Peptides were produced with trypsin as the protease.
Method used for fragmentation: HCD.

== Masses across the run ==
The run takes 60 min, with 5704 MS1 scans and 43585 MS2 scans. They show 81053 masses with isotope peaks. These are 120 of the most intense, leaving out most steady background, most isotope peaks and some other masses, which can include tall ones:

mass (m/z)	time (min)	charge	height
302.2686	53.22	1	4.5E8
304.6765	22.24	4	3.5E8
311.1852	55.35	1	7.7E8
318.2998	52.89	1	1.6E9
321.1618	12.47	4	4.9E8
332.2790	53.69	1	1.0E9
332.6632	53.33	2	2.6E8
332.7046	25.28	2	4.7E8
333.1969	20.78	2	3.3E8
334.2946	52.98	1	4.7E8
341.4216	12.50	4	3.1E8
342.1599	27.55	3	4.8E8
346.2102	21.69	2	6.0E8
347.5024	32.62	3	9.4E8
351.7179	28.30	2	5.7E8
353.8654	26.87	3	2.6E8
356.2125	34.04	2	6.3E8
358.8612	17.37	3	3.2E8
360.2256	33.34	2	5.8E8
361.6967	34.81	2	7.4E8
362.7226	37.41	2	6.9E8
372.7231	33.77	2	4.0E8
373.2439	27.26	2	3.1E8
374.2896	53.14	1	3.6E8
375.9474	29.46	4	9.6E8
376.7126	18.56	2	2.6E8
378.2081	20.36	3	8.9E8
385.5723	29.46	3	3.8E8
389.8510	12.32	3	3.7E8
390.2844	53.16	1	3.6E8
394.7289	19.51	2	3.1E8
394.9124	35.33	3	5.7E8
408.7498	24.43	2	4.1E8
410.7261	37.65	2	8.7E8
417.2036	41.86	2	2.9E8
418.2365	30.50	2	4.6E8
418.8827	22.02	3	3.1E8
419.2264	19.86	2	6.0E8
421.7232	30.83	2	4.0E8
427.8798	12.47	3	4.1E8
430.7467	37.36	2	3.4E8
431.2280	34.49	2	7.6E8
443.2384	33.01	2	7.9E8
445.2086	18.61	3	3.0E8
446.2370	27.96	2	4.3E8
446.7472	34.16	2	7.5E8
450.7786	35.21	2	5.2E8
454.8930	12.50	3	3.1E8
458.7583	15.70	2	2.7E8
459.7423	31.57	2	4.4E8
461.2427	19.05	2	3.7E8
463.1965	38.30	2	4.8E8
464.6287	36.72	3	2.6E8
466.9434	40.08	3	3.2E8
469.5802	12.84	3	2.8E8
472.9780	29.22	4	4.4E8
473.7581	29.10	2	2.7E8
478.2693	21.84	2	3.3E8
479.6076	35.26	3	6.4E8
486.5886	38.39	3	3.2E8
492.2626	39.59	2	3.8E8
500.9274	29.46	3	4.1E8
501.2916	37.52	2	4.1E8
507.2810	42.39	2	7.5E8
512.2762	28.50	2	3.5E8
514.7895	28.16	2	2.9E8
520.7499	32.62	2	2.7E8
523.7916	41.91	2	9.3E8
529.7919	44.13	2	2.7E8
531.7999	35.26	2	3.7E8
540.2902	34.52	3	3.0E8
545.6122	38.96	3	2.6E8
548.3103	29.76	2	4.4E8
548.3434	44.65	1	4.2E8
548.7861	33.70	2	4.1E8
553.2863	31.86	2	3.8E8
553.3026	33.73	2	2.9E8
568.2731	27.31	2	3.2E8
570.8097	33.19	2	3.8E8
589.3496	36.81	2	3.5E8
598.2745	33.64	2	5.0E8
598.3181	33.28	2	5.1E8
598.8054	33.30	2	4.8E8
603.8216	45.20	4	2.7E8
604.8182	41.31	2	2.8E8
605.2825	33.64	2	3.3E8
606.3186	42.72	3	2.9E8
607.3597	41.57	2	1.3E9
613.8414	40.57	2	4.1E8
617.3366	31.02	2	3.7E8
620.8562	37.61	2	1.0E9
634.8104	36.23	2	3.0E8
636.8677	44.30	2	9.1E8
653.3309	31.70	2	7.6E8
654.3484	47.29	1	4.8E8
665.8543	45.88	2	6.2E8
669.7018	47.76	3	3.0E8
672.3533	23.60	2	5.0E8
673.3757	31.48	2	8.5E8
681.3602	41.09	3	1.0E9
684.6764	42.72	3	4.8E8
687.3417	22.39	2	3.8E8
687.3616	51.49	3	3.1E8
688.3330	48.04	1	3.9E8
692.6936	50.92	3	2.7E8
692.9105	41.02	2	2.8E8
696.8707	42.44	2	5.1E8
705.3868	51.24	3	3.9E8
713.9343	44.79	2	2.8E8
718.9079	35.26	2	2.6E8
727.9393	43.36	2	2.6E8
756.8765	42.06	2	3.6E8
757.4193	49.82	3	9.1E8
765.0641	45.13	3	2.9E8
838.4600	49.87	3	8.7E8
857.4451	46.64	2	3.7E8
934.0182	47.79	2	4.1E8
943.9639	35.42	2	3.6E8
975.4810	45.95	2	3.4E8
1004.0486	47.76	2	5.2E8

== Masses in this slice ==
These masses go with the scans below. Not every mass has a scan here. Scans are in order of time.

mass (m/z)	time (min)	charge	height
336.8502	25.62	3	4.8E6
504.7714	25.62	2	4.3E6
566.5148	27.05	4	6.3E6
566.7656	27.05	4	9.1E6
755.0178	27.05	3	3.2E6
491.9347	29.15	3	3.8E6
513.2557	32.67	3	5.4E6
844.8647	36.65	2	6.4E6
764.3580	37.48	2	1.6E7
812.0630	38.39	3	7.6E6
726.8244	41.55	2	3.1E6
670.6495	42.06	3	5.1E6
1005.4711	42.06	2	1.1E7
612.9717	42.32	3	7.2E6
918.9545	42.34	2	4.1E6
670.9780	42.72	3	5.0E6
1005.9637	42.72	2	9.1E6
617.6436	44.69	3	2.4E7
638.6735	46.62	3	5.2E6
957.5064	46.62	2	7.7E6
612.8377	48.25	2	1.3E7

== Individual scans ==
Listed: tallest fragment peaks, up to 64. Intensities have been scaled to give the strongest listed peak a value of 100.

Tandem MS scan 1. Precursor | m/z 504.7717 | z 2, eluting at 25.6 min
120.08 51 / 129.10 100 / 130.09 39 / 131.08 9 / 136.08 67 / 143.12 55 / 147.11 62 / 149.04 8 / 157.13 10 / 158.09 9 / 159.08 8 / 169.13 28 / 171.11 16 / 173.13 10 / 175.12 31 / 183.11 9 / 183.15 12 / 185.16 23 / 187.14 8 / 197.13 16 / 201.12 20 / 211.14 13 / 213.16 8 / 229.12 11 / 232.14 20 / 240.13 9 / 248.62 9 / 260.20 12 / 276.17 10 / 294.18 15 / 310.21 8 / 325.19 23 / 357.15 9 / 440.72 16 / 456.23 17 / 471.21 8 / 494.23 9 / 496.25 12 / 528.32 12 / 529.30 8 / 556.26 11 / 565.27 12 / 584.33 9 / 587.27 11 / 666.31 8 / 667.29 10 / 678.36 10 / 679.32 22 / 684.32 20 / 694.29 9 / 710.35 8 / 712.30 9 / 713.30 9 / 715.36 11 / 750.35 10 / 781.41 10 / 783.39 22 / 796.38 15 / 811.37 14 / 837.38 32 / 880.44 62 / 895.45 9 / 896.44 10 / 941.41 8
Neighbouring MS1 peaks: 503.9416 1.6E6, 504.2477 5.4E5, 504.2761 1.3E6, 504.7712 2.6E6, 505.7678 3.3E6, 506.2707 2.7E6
Fragment annotation: 129.10 (y1-H2O) | 147.11 (y1) | 880.44 (y7) | 120.08 (immonium F) | 130.09 (y1-NH3) | 325.19 (int(PVQ)) | 783.39 (y6) | 684.32 (y5) | 456.23 (int(PVQM)) | 440.72 (y7(2+)) | 294.18 (y2) | 496.25 (precursor-NH3(2+)) | 556.26 (y4) | 715.36 (b6) | 587.27 (int(PVQMM)) | 667.29 (y5-NH3) | 276.17 (y2-H2O) | 584.33 (b5)
First choice: KPVQMMFK (0.99)

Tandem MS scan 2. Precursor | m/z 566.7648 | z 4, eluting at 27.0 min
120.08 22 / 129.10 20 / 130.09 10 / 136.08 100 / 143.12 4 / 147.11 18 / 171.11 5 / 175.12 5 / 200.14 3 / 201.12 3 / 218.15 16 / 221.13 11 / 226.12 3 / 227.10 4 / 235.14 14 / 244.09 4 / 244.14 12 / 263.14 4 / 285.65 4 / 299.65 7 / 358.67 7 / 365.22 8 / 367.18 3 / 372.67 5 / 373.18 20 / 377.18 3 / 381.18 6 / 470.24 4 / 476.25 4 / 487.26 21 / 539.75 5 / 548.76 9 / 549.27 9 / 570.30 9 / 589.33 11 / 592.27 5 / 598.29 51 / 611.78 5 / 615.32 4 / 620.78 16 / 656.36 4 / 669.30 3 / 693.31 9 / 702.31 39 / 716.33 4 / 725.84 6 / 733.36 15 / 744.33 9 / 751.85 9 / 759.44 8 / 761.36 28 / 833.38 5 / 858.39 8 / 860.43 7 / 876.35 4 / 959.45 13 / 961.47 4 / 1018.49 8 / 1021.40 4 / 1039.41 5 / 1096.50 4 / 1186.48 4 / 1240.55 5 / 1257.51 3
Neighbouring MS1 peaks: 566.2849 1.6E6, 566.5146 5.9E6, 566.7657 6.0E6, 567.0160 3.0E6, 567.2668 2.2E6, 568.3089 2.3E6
Fragment annotation: 136.08 (immonium Y) | 598.29 (b5) | 702.31 (y12(2+)) | 761.36 (b6) | 120.08 (immonium F) | 373.18 (b3) | 129.10 (y1-H2O) | 147.11 (y1) | 620.78 (y11(2+)) | 218.15 (y2) | 733.36 (a6) | 235.14 (int(YV-CO)) | 959.45 (y8) | 130.09 (y1-NH3) | 548.76 (y9(2+)) | 570.30 (a5) | 693.31 (y12-H2O(2+)) | 751.85 (y13(2+)) | 744.33 (b6-NH3) | 365.22 (y3) | 858.39 (y7) | 299.65 (b5(2+)) | 860.43 (b7) | 381.18 (b6(2+)) | 611.78 (y11-H2O(2+)) | 372.67 (b6-NH3(2+)) | 1240.55 (y11) | 833.38 (y14(2+)) | 592.27 (y10(2+)) | 539.75 (y9-H2O(2+)) | 470.24 (b4) | 263.14 (int(YV)) | 244.09 (int(NE)) | 1096.50 (y9) | 615.32 (y5) | 201.12 (y2-NH3) | 226.12 (int(PQ)) | 200.14 (y2-H2O) | 669.30 (y17(3+))
First choice: TRDPQYVYGSHTNESYFAK picked at isotope +1 (0.99)

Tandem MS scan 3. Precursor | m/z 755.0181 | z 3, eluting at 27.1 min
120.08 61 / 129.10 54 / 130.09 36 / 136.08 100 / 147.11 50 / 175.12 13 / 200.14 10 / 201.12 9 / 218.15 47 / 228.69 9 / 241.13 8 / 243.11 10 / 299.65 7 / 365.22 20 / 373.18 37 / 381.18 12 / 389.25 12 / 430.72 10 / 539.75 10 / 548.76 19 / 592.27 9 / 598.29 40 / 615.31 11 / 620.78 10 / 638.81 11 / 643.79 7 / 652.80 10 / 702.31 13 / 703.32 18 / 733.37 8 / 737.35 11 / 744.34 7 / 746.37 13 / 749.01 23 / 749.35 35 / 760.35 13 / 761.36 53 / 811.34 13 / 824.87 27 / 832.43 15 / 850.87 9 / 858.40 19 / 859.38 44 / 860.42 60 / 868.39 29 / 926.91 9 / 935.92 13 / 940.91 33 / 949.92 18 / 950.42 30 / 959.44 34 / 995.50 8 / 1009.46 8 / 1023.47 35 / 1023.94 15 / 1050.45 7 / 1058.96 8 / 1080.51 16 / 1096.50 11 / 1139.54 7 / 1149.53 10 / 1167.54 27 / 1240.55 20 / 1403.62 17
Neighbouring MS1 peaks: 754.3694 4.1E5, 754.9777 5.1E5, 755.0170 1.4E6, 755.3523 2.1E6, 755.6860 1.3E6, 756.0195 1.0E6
Fragment annotation: 136.08 (immonium Y) | 120.08 (immonium F) | 860.42 (b7) | 129.10 (y1-H2O) | 761.36 (b6) | 147.11 (y1) | 218.15 (y2) | 859.38 (b15-H2O(2+)) | 598.29 (b5) | 373.18 (b3) | 130.09 (y1-NH3) | 749.35 (precursor-NH3(3+)) | 959.44 (y8) | 940.91 (b16-H2O(2+)) | 950.42 (b16(2+) 13C) | 868.39 (b15(2+)) | 1167.54 (b10) | 824.87 (b14(2+)) | 749.01 (precursor-H2O(3+)) | 365.22 (y3) | 1240.55 (y11) | 858.40 (y7) | 548.76 (y9(2+)) | 703.32 (b12(2+)) | 949.92 (b16(2+)) | 1403.62 (y12) | 1080.51 (b9) | 832.43 (a7) | 702.31 (y12(2+)) | 760.35 (b13(2+)) | 381.18 (b6(2+)) | 1096.50 (y9) | 615.31 (y5) | 1149.53 (b10-H2O) | 200.14 (y2-H2O) | 652.80 (b11(2+)) | 539.75 (y9-H2O(2+)) | 430.72 (b7(2+)) | 620.78 (y11(2+)) | 201.12 (y2-NH3) | 592.27 (y10(2+)) | 1058.96 (b18(2+)) | 241.13 (b2-NH3) | 1139.54 (a10) | 299.65 (b5(2+)) | 1050.45 (b18-NH3(2+)) | 643.79 (b11-H2O(2+))
First choice: TRDPQYVYGSHTNESYFAK (0.99)

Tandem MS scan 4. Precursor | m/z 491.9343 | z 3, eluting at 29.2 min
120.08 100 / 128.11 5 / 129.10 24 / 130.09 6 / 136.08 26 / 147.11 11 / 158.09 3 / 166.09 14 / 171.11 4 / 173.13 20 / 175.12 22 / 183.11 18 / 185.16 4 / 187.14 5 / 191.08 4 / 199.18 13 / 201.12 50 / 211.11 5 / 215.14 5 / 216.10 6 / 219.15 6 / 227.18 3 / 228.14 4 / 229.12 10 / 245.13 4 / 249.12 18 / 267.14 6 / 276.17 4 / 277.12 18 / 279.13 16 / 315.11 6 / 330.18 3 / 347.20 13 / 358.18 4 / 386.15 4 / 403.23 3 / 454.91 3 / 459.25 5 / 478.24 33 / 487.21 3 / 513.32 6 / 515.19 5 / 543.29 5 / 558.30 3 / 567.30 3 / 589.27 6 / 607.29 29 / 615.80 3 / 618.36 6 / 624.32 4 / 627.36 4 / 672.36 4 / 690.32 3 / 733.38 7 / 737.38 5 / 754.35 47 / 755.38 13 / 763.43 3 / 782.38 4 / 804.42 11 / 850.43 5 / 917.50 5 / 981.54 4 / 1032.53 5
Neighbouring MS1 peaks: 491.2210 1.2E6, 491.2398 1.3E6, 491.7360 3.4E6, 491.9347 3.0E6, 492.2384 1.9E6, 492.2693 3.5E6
Fragment annotation: 175.12 (y1) | 199.18 (a2) | 804.42 (y7) | 733.38 (y6) | 513.32 (y4-H2O) | 618.36 (y5) | 459.25 (y8(2+)) | 1032.53 (y9) | 917.50 (y8) | 624.32 (y11(2+)) | 227.18 (b2) | 615.80 (y11-NH3(2+)) | 158.09 (y1-NH3) | 403.23 (y3) | 567.30 (y10(2+))
First choice: ILNTDLADSKIDR (0.90)

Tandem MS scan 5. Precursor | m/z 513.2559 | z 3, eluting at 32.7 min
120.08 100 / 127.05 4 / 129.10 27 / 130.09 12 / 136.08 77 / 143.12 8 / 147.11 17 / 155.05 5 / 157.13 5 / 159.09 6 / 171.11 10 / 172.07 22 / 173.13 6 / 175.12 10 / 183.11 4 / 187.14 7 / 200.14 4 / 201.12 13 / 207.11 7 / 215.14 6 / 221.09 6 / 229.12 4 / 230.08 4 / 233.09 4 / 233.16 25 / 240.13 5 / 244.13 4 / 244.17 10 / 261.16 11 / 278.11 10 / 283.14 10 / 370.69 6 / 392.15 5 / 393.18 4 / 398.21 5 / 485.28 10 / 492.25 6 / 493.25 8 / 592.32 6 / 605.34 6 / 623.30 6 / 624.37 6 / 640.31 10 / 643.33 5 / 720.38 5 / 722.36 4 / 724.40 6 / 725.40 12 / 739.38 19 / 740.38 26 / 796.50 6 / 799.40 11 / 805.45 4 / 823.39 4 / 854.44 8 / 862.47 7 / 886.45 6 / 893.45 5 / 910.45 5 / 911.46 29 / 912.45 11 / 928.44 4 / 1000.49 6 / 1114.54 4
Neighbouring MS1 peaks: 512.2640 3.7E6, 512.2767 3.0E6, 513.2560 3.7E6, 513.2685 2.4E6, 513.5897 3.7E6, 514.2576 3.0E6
Fragment annotation: 120.08 (immonium F) | 136.08 (immonium Y) | 129.10 (y1-H2O) | 233.16 (a2) | 739.38 (y6) | 147.11 (y1) | 130.09 (y1-NH3) | 261.16 (b2) | 278.11 (int(YN)) | 640.31 (y5) | 886.45 (y7) | 1000.49 (y8) | 398.21 (y3) | 392.15 (int(YNN)) | 722.36 (y6-NH3) | 244.13 (y2-NH3) | 1114.54 (y9)
First choice: LFYNNFVQNHNK (0.99)

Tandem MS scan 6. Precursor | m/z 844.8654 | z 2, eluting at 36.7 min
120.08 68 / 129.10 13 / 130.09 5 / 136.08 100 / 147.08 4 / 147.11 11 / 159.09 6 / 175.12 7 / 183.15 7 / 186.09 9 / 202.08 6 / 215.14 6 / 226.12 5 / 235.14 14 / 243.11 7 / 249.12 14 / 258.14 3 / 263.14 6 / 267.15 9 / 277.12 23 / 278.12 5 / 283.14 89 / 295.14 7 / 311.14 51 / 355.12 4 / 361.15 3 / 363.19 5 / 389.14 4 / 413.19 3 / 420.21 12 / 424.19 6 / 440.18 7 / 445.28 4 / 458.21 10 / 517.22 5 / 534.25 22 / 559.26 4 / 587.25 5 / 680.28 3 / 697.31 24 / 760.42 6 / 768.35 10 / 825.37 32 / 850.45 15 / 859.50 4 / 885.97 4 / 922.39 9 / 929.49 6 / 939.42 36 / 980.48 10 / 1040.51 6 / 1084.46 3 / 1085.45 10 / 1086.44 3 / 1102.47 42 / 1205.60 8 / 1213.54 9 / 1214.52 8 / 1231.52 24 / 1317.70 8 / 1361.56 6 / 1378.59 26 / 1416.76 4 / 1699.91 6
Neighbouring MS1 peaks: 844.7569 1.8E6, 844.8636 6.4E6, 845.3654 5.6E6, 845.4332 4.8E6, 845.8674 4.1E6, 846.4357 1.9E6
Fragment annotation: 136.08 (immonium Y) | 283.14 (a2) | 120.08 (immonium F) | 311.14 (b2) | 1102.47 (y10) | 939.42 (y9) | 825.37 (y8) | 1378.59 (y12) | 697.31 (y6) | 1231.52 (y11) | 277.12 (int(FE)) | 534.25 (y5) | 249.12 (int(FE-CO)) | 129.10 (y1-H2O) | 420.21 (y4) | 147.11 (y1) | 458.21 (b3) | 768.35 (y7) | 1085.45 (y10-NH3) | 267.15 (int(FF-CO)) | 922.39 (y9-NH3) | 440.18 (int(FEY)) | 295.14 (int(FF)) | 243.11 (int(NGA)) | 1361.56 (y12-NH3) | 424.19 (int(FFE)) | 130.09 (y1-NH3) | 587.25 (b4) | 363.19 (y3) | 559.26 (a4) | 258.14 (y2-H2O) | 413.19 (y8(2+)) | 680.28 (y6-NH3) | 1084.46 (y10-H2O)
First choice: YFFEYNGAYNGSEK (0.99)

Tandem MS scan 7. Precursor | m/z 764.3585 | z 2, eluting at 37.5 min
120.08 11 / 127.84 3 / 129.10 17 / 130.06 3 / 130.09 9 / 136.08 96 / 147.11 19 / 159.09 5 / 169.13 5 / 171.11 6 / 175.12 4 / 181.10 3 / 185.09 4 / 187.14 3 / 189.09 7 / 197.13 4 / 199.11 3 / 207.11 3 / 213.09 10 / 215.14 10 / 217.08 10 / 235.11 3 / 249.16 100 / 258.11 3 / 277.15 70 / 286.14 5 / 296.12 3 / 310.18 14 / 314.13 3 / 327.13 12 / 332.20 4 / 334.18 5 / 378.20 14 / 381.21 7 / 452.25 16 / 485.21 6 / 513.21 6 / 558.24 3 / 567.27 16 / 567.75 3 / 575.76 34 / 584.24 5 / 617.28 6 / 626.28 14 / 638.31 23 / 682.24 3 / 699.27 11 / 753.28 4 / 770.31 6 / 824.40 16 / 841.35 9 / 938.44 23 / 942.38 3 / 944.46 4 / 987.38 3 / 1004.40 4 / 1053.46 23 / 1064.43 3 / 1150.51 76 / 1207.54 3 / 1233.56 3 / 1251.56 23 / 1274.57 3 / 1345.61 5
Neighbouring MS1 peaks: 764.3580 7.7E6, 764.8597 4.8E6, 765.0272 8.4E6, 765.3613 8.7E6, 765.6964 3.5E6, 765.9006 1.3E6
Fragment annotation: 249.16 (a2) | 136.08 (immonium Y) | 1150.51 (y10) | 277.15 (b2) | 575.76 (y10(2+)) | 638.31 (y6) | 1053.46 (y9) | 1251.56 (y11) | 938.44 (y8) | 147.11 (y1) | 129.10 (y1-H2O) | 452.25 (y4) | 567.27 (y5) | 824.40 (y7) | 378.20 (b3) | 310.18 (y2) | 626.28 (y11(2+)) | 327.13 (int(PDN)) | 699.27 (int(PDNWAD)) | 215.14 (int(LT)) | 213.09 (int(PD)) | 130.09 (y1-NH3) | 381.21 (y3) | 513.21 (int(PDNW)) | 171.11 (int(TP-CO)) | 617.28 (y11-H2O(2+)) | 159.09 (immonium W) | 584.24 (int(PDNWA)) | 185.09 (int(PD-CO)) | 197.13 (int(LT-H2O)) | 181.10 (int(TP-H2O)) | 199.11 (int(TP)) | 235.11 (int(AY)) | 187.14 (int(LT-CO)) | 258.11 (int(ADA)) | 296.12 (int(TPD-H2O)) | 314.13 (int(TPD)) | 207.11 (int(AY-CO)) | 1233.56 (y11-H2O)
First choice: YLTPDNWADAAYK (0.99)

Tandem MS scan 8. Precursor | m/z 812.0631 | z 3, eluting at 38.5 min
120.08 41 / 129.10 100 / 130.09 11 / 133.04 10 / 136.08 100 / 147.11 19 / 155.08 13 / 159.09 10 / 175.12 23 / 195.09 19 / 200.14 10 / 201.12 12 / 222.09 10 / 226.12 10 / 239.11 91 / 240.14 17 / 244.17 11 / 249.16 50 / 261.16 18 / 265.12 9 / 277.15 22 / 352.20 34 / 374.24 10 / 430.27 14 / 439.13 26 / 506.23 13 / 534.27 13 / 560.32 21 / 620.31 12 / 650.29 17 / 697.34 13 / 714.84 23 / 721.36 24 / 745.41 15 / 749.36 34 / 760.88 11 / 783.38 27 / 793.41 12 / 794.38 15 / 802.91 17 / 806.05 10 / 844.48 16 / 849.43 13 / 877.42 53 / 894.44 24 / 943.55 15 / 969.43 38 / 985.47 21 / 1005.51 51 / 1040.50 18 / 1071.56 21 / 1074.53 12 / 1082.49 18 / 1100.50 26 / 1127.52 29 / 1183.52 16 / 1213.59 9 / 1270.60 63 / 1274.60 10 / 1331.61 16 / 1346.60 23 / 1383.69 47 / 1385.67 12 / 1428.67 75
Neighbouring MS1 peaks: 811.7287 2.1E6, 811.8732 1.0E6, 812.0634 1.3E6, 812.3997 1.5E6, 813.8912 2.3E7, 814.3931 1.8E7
Fragment annotation: 136.08 (immonium Y) | 1428.67 (y12) | 877.42 (b8) | 1005.51 (b9) | 120.08 (immonium F) | 749.36 (b7) | 1127.52 (y9) | 783.38 (y6) | 721.36 (a7) | 175.12 (y1) | 714.84 (y12(2+)) | 1040.50 (y8) | 650.29 (b6) | 1331.61 (y11) | 506.23 (b4) | 620.31 (y5) | 806.05 (precursor-NH3(3+)) | 1274.60 (y10) | 159.09 (immonium W)
First choice: FRSDGSVQKPGFSAWYNSFPR picked at isotope +1 (0.99)

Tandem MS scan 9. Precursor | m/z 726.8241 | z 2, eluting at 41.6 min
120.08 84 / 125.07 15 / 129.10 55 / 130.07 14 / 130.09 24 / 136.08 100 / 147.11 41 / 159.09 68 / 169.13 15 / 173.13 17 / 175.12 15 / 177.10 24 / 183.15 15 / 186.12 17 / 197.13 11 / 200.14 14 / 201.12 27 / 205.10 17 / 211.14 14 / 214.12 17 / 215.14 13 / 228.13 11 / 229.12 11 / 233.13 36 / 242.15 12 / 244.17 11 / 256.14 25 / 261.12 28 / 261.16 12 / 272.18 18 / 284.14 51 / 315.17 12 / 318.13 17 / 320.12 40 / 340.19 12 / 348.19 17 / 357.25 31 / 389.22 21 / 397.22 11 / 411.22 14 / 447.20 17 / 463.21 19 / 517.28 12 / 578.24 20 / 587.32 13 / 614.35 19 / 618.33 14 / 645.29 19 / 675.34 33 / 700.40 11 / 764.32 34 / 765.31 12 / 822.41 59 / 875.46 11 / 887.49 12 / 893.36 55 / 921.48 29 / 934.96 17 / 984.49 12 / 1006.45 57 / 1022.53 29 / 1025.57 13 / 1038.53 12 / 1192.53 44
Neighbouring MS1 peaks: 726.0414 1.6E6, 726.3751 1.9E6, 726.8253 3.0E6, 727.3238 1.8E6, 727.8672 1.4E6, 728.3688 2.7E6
Fragment annotation: 136.08 (immonium Y) | 159.09 (immonium W) | 1006.45 (y8) | 129.10 (y1-H2O) | 893.36 (y7) | 1192.53 (y9) | 147.11 (y1) | 233.13 (a2) | 764.32 (y6) | 261.12 (b2) | 130.09 (y1-NH3) | 578.24 (y5) | 645.29 (y10(2+)) | 463.21 (y4) | 447.20 (b3) | 348.19 (y3) | 397.22 (int(PWI))
First choice: YPWIEWDDNSK (0.99)

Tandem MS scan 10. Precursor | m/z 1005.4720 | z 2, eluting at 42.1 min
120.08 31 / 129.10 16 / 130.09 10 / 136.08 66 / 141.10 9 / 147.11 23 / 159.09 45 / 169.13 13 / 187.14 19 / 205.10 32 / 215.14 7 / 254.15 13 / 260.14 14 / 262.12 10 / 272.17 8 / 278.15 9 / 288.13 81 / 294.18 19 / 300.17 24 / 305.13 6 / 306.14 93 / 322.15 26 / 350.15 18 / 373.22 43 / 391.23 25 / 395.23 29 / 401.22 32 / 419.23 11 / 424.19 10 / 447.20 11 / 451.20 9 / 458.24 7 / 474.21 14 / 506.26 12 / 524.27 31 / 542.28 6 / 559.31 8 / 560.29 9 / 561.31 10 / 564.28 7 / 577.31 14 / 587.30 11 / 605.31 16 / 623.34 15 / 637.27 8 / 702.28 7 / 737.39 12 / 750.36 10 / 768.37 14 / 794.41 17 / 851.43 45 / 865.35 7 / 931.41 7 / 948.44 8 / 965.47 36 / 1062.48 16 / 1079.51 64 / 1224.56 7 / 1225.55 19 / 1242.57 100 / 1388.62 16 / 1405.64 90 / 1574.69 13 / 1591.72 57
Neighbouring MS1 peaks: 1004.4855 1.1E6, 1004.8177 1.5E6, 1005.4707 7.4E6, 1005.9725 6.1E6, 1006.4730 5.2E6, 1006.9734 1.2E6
Fragment annotation: 1242.57 (y11) | 306.14 (b3) | 1405.64 (y12) | 288.13 (b3-H2O) | 136.08 (immonium Y) | 1079.51 (y10) | 1591.72 (y13) | 159.09 (immonium W) | 851.43 (y8) | 965.47 (y9) | 401.22 (b4-H2O) | 205.10 (b2) | 120.08 (immonium F) | 524.27 (y4) | 395.23 (y3) | 322.15 (int(WY-CO)) | 391.23 (a4) | 300.17 (int(IW)) | 147.11 (y1) | 187.14 (int(TI-CO)) | 294.18 (y2) | 1225.55 (y11-NH3) | 350.15 (int(WY)) | 794.41 (y7) | 605.31 (b5) | 1388.62 (y12-NH3) | 1062.48 (y10-NH3) | 129.10 (y1-H2O) | 623.34 (y5) | 577.31 (a5) | 768.37 (b6) | 1574.69 (y13-NH3) | 737.39 (y6) | 506.26 (y4-H2O) | 587.30 (b5-H2O) | 419.23 (b4) | 750.36 (b6-H2O) | 130.09 (y1-NH3) | 278.15 (a3) | 948.44 (y9-NH3) | 1224.56 (y11-H2O) | 564.28 (int(TIWY)) | 215.14 (int(TI))
First choice: FGTIWYYNNGGNVETFK (0.99)

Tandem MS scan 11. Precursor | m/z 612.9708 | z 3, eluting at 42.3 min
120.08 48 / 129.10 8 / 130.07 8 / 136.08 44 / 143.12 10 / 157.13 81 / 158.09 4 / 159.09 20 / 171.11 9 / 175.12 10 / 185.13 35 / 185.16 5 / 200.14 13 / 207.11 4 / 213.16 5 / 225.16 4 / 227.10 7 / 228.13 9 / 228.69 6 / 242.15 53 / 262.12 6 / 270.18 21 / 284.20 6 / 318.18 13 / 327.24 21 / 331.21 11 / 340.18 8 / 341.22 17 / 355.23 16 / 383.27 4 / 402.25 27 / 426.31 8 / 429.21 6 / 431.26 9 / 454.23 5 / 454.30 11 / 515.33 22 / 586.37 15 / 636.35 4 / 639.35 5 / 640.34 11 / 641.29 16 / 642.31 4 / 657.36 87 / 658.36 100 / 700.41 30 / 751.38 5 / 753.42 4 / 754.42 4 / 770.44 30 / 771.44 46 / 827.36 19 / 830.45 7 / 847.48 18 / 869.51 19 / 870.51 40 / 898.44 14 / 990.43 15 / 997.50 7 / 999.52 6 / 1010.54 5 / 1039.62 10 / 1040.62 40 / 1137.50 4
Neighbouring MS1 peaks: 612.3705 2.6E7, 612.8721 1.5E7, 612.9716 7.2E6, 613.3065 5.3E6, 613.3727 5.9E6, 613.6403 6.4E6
Fragment annotation: 242.15 (int(LAG)) | 120.08 (immonium F) | 136.08 (immonium Y) | 700.41 (y7) | 402.25 (y4) | 515.33 (y5) | 159.09 (immonium W) | 827.36 (b7) | 847.48 (y8) | 341.22 (int(LAGV)) | 641.29 (b6) | 990.43 (b8) | 586.37 (y6) | 200.14 (b2) | 331.21 (y3) | 175.12 (y1) | 228.13 (int(AGV)) | 830.45 (y8-NH3) | 429.21 (b4) | 1010.54 (y9) | 158.09 (y1-NH3) | 1137.50 (b9)
First choice: KADNPDWYFNALAGVR (0.99)

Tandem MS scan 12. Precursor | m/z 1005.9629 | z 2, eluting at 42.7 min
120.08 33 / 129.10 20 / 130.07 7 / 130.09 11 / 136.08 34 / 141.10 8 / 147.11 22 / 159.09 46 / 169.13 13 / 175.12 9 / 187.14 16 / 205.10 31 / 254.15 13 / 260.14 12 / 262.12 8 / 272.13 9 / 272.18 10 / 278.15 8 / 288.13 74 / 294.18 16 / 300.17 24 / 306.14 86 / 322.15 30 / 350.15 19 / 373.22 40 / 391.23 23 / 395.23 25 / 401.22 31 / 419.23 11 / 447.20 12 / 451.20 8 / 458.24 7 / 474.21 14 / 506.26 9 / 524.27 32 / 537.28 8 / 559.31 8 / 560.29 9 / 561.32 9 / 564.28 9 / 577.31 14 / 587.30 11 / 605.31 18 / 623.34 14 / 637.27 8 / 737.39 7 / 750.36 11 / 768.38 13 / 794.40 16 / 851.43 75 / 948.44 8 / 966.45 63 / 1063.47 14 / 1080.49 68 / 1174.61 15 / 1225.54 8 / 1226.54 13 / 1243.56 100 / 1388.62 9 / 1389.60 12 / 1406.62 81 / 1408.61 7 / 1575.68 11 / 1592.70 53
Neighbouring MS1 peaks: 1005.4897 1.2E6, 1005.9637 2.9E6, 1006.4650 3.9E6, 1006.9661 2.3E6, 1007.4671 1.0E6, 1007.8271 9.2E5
Against scan 10, the neutral mass is about 0.98 Da heavier. Shared peaks include scan 10's y1, y2, y3, y4, y5, y6, y7 and y8. Moved by the same mass: that scan's y9 to 966.45, y10 to 1080.49, y11 to 1243.56, y12 to 1406.62, y13 to 1592.70.
Fragment annotation: 1243.56 (y11) | 306.14 (b3) | 1406.62 (y12) | 851.43 (y8) | 288.13 (b3-H2O) | 1080.49 (y10) | 966.45 (y9) | 1592.70 (y13) | 159.09 (immonium W) | 136.08 (immonium Y) | 120.08 (immonium F) | 524.27 (y4) | 401.22 (b4-H2O) | 205.10 (b2) | 322.15 (int(WY-CO)) | 395.23 (y3) | 300.17 (int(IW)) | 391.23 (a4) | 147.11 (y1) | 129.10 (y1-H2O) | 350.15 (int(WY)) | 605.31 (b5) | 794.40 (y7) | 294.18 (y2) | 577.31 (a5) | 1063.47 (y10-NH3) | 623.34 (y5) | 768.38 (b6) | 1226.54 (y11-NH3) | 1389.60 (y12-NH3) | 419.23 (b4) | 587.30 (b5-H2O) | 130.09 (y1-NH3) | 750.36 (b6-H2O) | 1575.68 (y13-NH3) | 272.18 (int(IW-CO)) | 1388.62 (y12-H2O) | 564.28 (int(TIWY)) | 506.26 (y4-H2O) | 1225.54 (y11-H2O) | 278.15 (a3) | 948.44 (y9-H2O) | 458.24 (int(GTIW)) | 737.39 (y6)
First choice: FGTIWYYNN[Deamidated]GGNVETFK (0.99)

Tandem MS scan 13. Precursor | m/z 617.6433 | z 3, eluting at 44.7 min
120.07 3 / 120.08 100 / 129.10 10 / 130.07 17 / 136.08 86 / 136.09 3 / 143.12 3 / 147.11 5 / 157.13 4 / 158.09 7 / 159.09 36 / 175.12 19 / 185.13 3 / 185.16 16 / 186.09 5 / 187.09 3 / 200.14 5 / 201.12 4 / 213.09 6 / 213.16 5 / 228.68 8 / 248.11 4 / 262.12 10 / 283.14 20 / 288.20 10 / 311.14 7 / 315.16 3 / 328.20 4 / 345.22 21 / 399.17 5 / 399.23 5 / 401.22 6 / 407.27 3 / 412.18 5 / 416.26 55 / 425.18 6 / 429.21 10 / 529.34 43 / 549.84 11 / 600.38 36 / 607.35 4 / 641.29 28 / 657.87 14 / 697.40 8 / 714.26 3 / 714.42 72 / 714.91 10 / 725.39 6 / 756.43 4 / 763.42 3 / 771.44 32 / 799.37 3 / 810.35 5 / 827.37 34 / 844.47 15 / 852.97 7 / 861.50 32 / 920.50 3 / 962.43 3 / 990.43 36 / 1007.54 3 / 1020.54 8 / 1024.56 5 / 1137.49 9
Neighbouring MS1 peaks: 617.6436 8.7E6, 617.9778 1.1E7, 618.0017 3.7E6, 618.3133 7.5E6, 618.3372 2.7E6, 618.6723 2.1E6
Fragment annotation: no assignments
First choice: no confident match

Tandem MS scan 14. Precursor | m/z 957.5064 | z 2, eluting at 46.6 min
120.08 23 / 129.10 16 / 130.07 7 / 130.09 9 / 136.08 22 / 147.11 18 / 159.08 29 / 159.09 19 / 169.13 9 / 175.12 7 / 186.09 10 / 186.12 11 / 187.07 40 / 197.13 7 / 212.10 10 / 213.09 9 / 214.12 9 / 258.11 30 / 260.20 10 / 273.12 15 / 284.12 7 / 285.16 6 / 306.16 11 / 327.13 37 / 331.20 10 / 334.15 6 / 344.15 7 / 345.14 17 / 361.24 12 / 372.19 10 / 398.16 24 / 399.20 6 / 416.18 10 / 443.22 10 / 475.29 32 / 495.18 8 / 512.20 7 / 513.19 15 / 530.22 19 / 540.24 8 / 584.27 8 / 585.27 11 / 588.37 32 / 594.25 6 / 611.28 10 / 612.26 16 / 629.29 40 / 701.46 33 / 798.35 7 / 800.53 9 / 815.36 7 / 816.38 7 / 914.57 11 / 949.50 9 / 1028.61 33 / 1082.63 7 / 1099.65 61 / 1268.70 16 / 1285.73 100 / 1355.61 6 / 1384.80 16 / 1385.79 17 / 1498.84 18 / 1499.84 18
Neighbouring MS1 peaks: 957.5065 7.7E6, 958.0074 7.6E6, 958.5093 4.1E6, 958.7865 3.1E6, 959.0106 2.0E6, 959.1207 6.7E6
Fragment annotation: 1285.73 (y11) | 1099.65 (y10) | 187.07 (b2) | 629.29 (b7) | 327.13 (b4-H2O) | 1028.61 (y9) | 701.46 (y6) | 475.29 (y4) | 588.37 (y5) | 258.11 (b3) | 159.08 (a2) | 398.16 (b5-H2O) | 159.09 (immonium W) | 530.22 (b6) | 1499.84 (y13 13C) | 147.11 (y1) | 1498.84 (y13) | 345.14 (b4) | 1385.79 (y12 13C) | 1384.80 (y12) | 612.26 (b7-NH3) | 1268.70 (y11-NH3) | 129.10 (y1-H2O) | 513.19 (b6-NH3) | 273.12 (int(SAN)) | 361.24 (y3) | 914.57 (y8) | 186.12 (int(NV-CO)) | 186.09 (int(AN)) | 416.18 (b5) | 260.20 (y2) | 611.28 (b7-H2O) | 800.53 (y7) | 214.12 (int(NV)) | 130.09 (y1-NH3) | 1082.63 (y10-NH3) | 815.36 (b8) | 285.16 (int(ANV))
First choice: DAASANVWANNVLLNTLK (0.99)

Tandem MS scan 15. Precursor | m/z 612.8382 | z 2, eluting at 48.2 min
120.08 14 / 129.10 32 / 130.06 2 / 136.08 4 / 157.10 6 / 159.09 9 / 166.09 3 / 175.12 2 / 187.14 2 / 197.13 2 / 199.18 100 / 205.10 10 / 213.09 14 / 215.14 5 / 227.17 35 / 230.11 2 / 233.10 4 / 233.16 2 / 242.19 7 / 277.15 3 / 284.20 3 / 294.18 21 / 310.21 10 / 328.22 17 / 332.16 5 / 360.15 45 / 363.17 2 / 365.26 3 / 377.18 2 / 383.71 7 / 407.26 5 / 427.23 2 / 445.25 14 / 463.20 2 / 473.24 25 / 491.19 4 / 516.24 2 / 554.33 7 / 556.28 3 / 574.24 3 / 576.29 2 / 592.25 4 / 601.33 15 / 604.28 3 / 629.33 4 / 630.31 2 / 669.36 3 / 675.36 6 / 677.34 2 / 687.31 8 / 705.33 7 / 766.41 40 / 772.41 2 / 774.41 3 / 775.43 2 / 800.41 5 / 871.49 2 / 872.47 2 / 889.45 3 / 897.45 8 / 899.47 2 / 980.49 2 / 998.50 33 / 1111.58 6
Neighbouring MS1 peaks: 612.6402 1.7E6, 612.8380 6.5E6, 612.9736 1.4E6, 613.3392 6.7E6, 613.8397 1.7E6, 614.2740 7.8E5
Fragment annotation: 199.18 (a2) | 360.15 (int(PDF)) | 766.41 (y6) | 227.17 (b2) | 998.50 (y8) | 473.24 (int(PDFL)) | 294.18 (y2) | 328.22 (b3) | 601.33 (int(PDFLK)) | 213.09 (int(PD)) | 120.08 (immonium F) | 205.10 (int(TM-CO)) | 310.21 (b3-H2O) | 897.45 (y7) | 554.33 (y4) | 242.19 (int(LK)) | 383.71 (y6(2+)) | 1111.58 (y9) | 407.26 (y3) | 215.14 (int(IT)) | 233.10 (int(TM)) | 491.19 (int(MPDF)) | 669.36 (y5) | 166.09 (y1) | 277.15 (y2-NH3) | 187.14 (int(IT-CO)) | 197.13 (int(IT-H2O)) | 980.49 (y8-H2O)
First choice: IITMPDFLKF (0.99)

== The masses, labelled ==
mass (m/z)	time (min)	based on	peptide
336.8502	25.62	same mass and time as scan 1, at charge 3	KPVQMMFK
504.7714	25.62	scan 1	KPVQMMFK
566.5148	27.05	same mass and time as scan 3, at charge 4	TRDPQYVYGSHTNESYFAK
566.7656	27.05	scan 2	TRDPQYVYGSHTNESYFAK picked at isotope +1
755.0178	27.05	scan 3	TRDPQYVYGSHTNESYFAK
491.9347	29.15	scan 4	ILNTDLADSKIDR
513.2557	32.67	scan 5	LFYNNFVQNHNK
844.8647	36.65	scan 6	YFFEYNGAYNGSEK
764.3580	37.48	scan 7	YLTPDNWADAAYK
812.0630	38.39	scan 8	FRSDGSVQKPGFSAWYNSFPR picked at isotope +1
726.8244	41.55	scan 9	YPWIEWDDNSK
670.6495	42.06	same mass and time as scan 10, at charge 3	FGTIWYYNNGGNVETFK
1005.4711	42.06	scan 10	FGTIWYYNNGGNVETFK
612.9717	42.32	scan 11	KADNPDWYFNALAGVR
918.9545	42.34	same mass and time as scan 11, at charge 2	KADNPDWYFNALAGVR
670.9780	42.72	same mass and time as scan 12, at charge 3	FGTIWYYNN[Deamidated]GGNVETFK
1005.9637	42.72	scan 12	FGTIWYYNN[Deamidated]GGNVETFK
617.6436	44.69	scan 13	unlabelled
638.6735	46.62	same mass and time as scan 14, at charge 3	DAASANVWANNVLLNTLK
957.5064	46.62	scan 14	DAASANVWANNVLLNTLK
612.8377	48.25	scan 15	IITMPDFLKF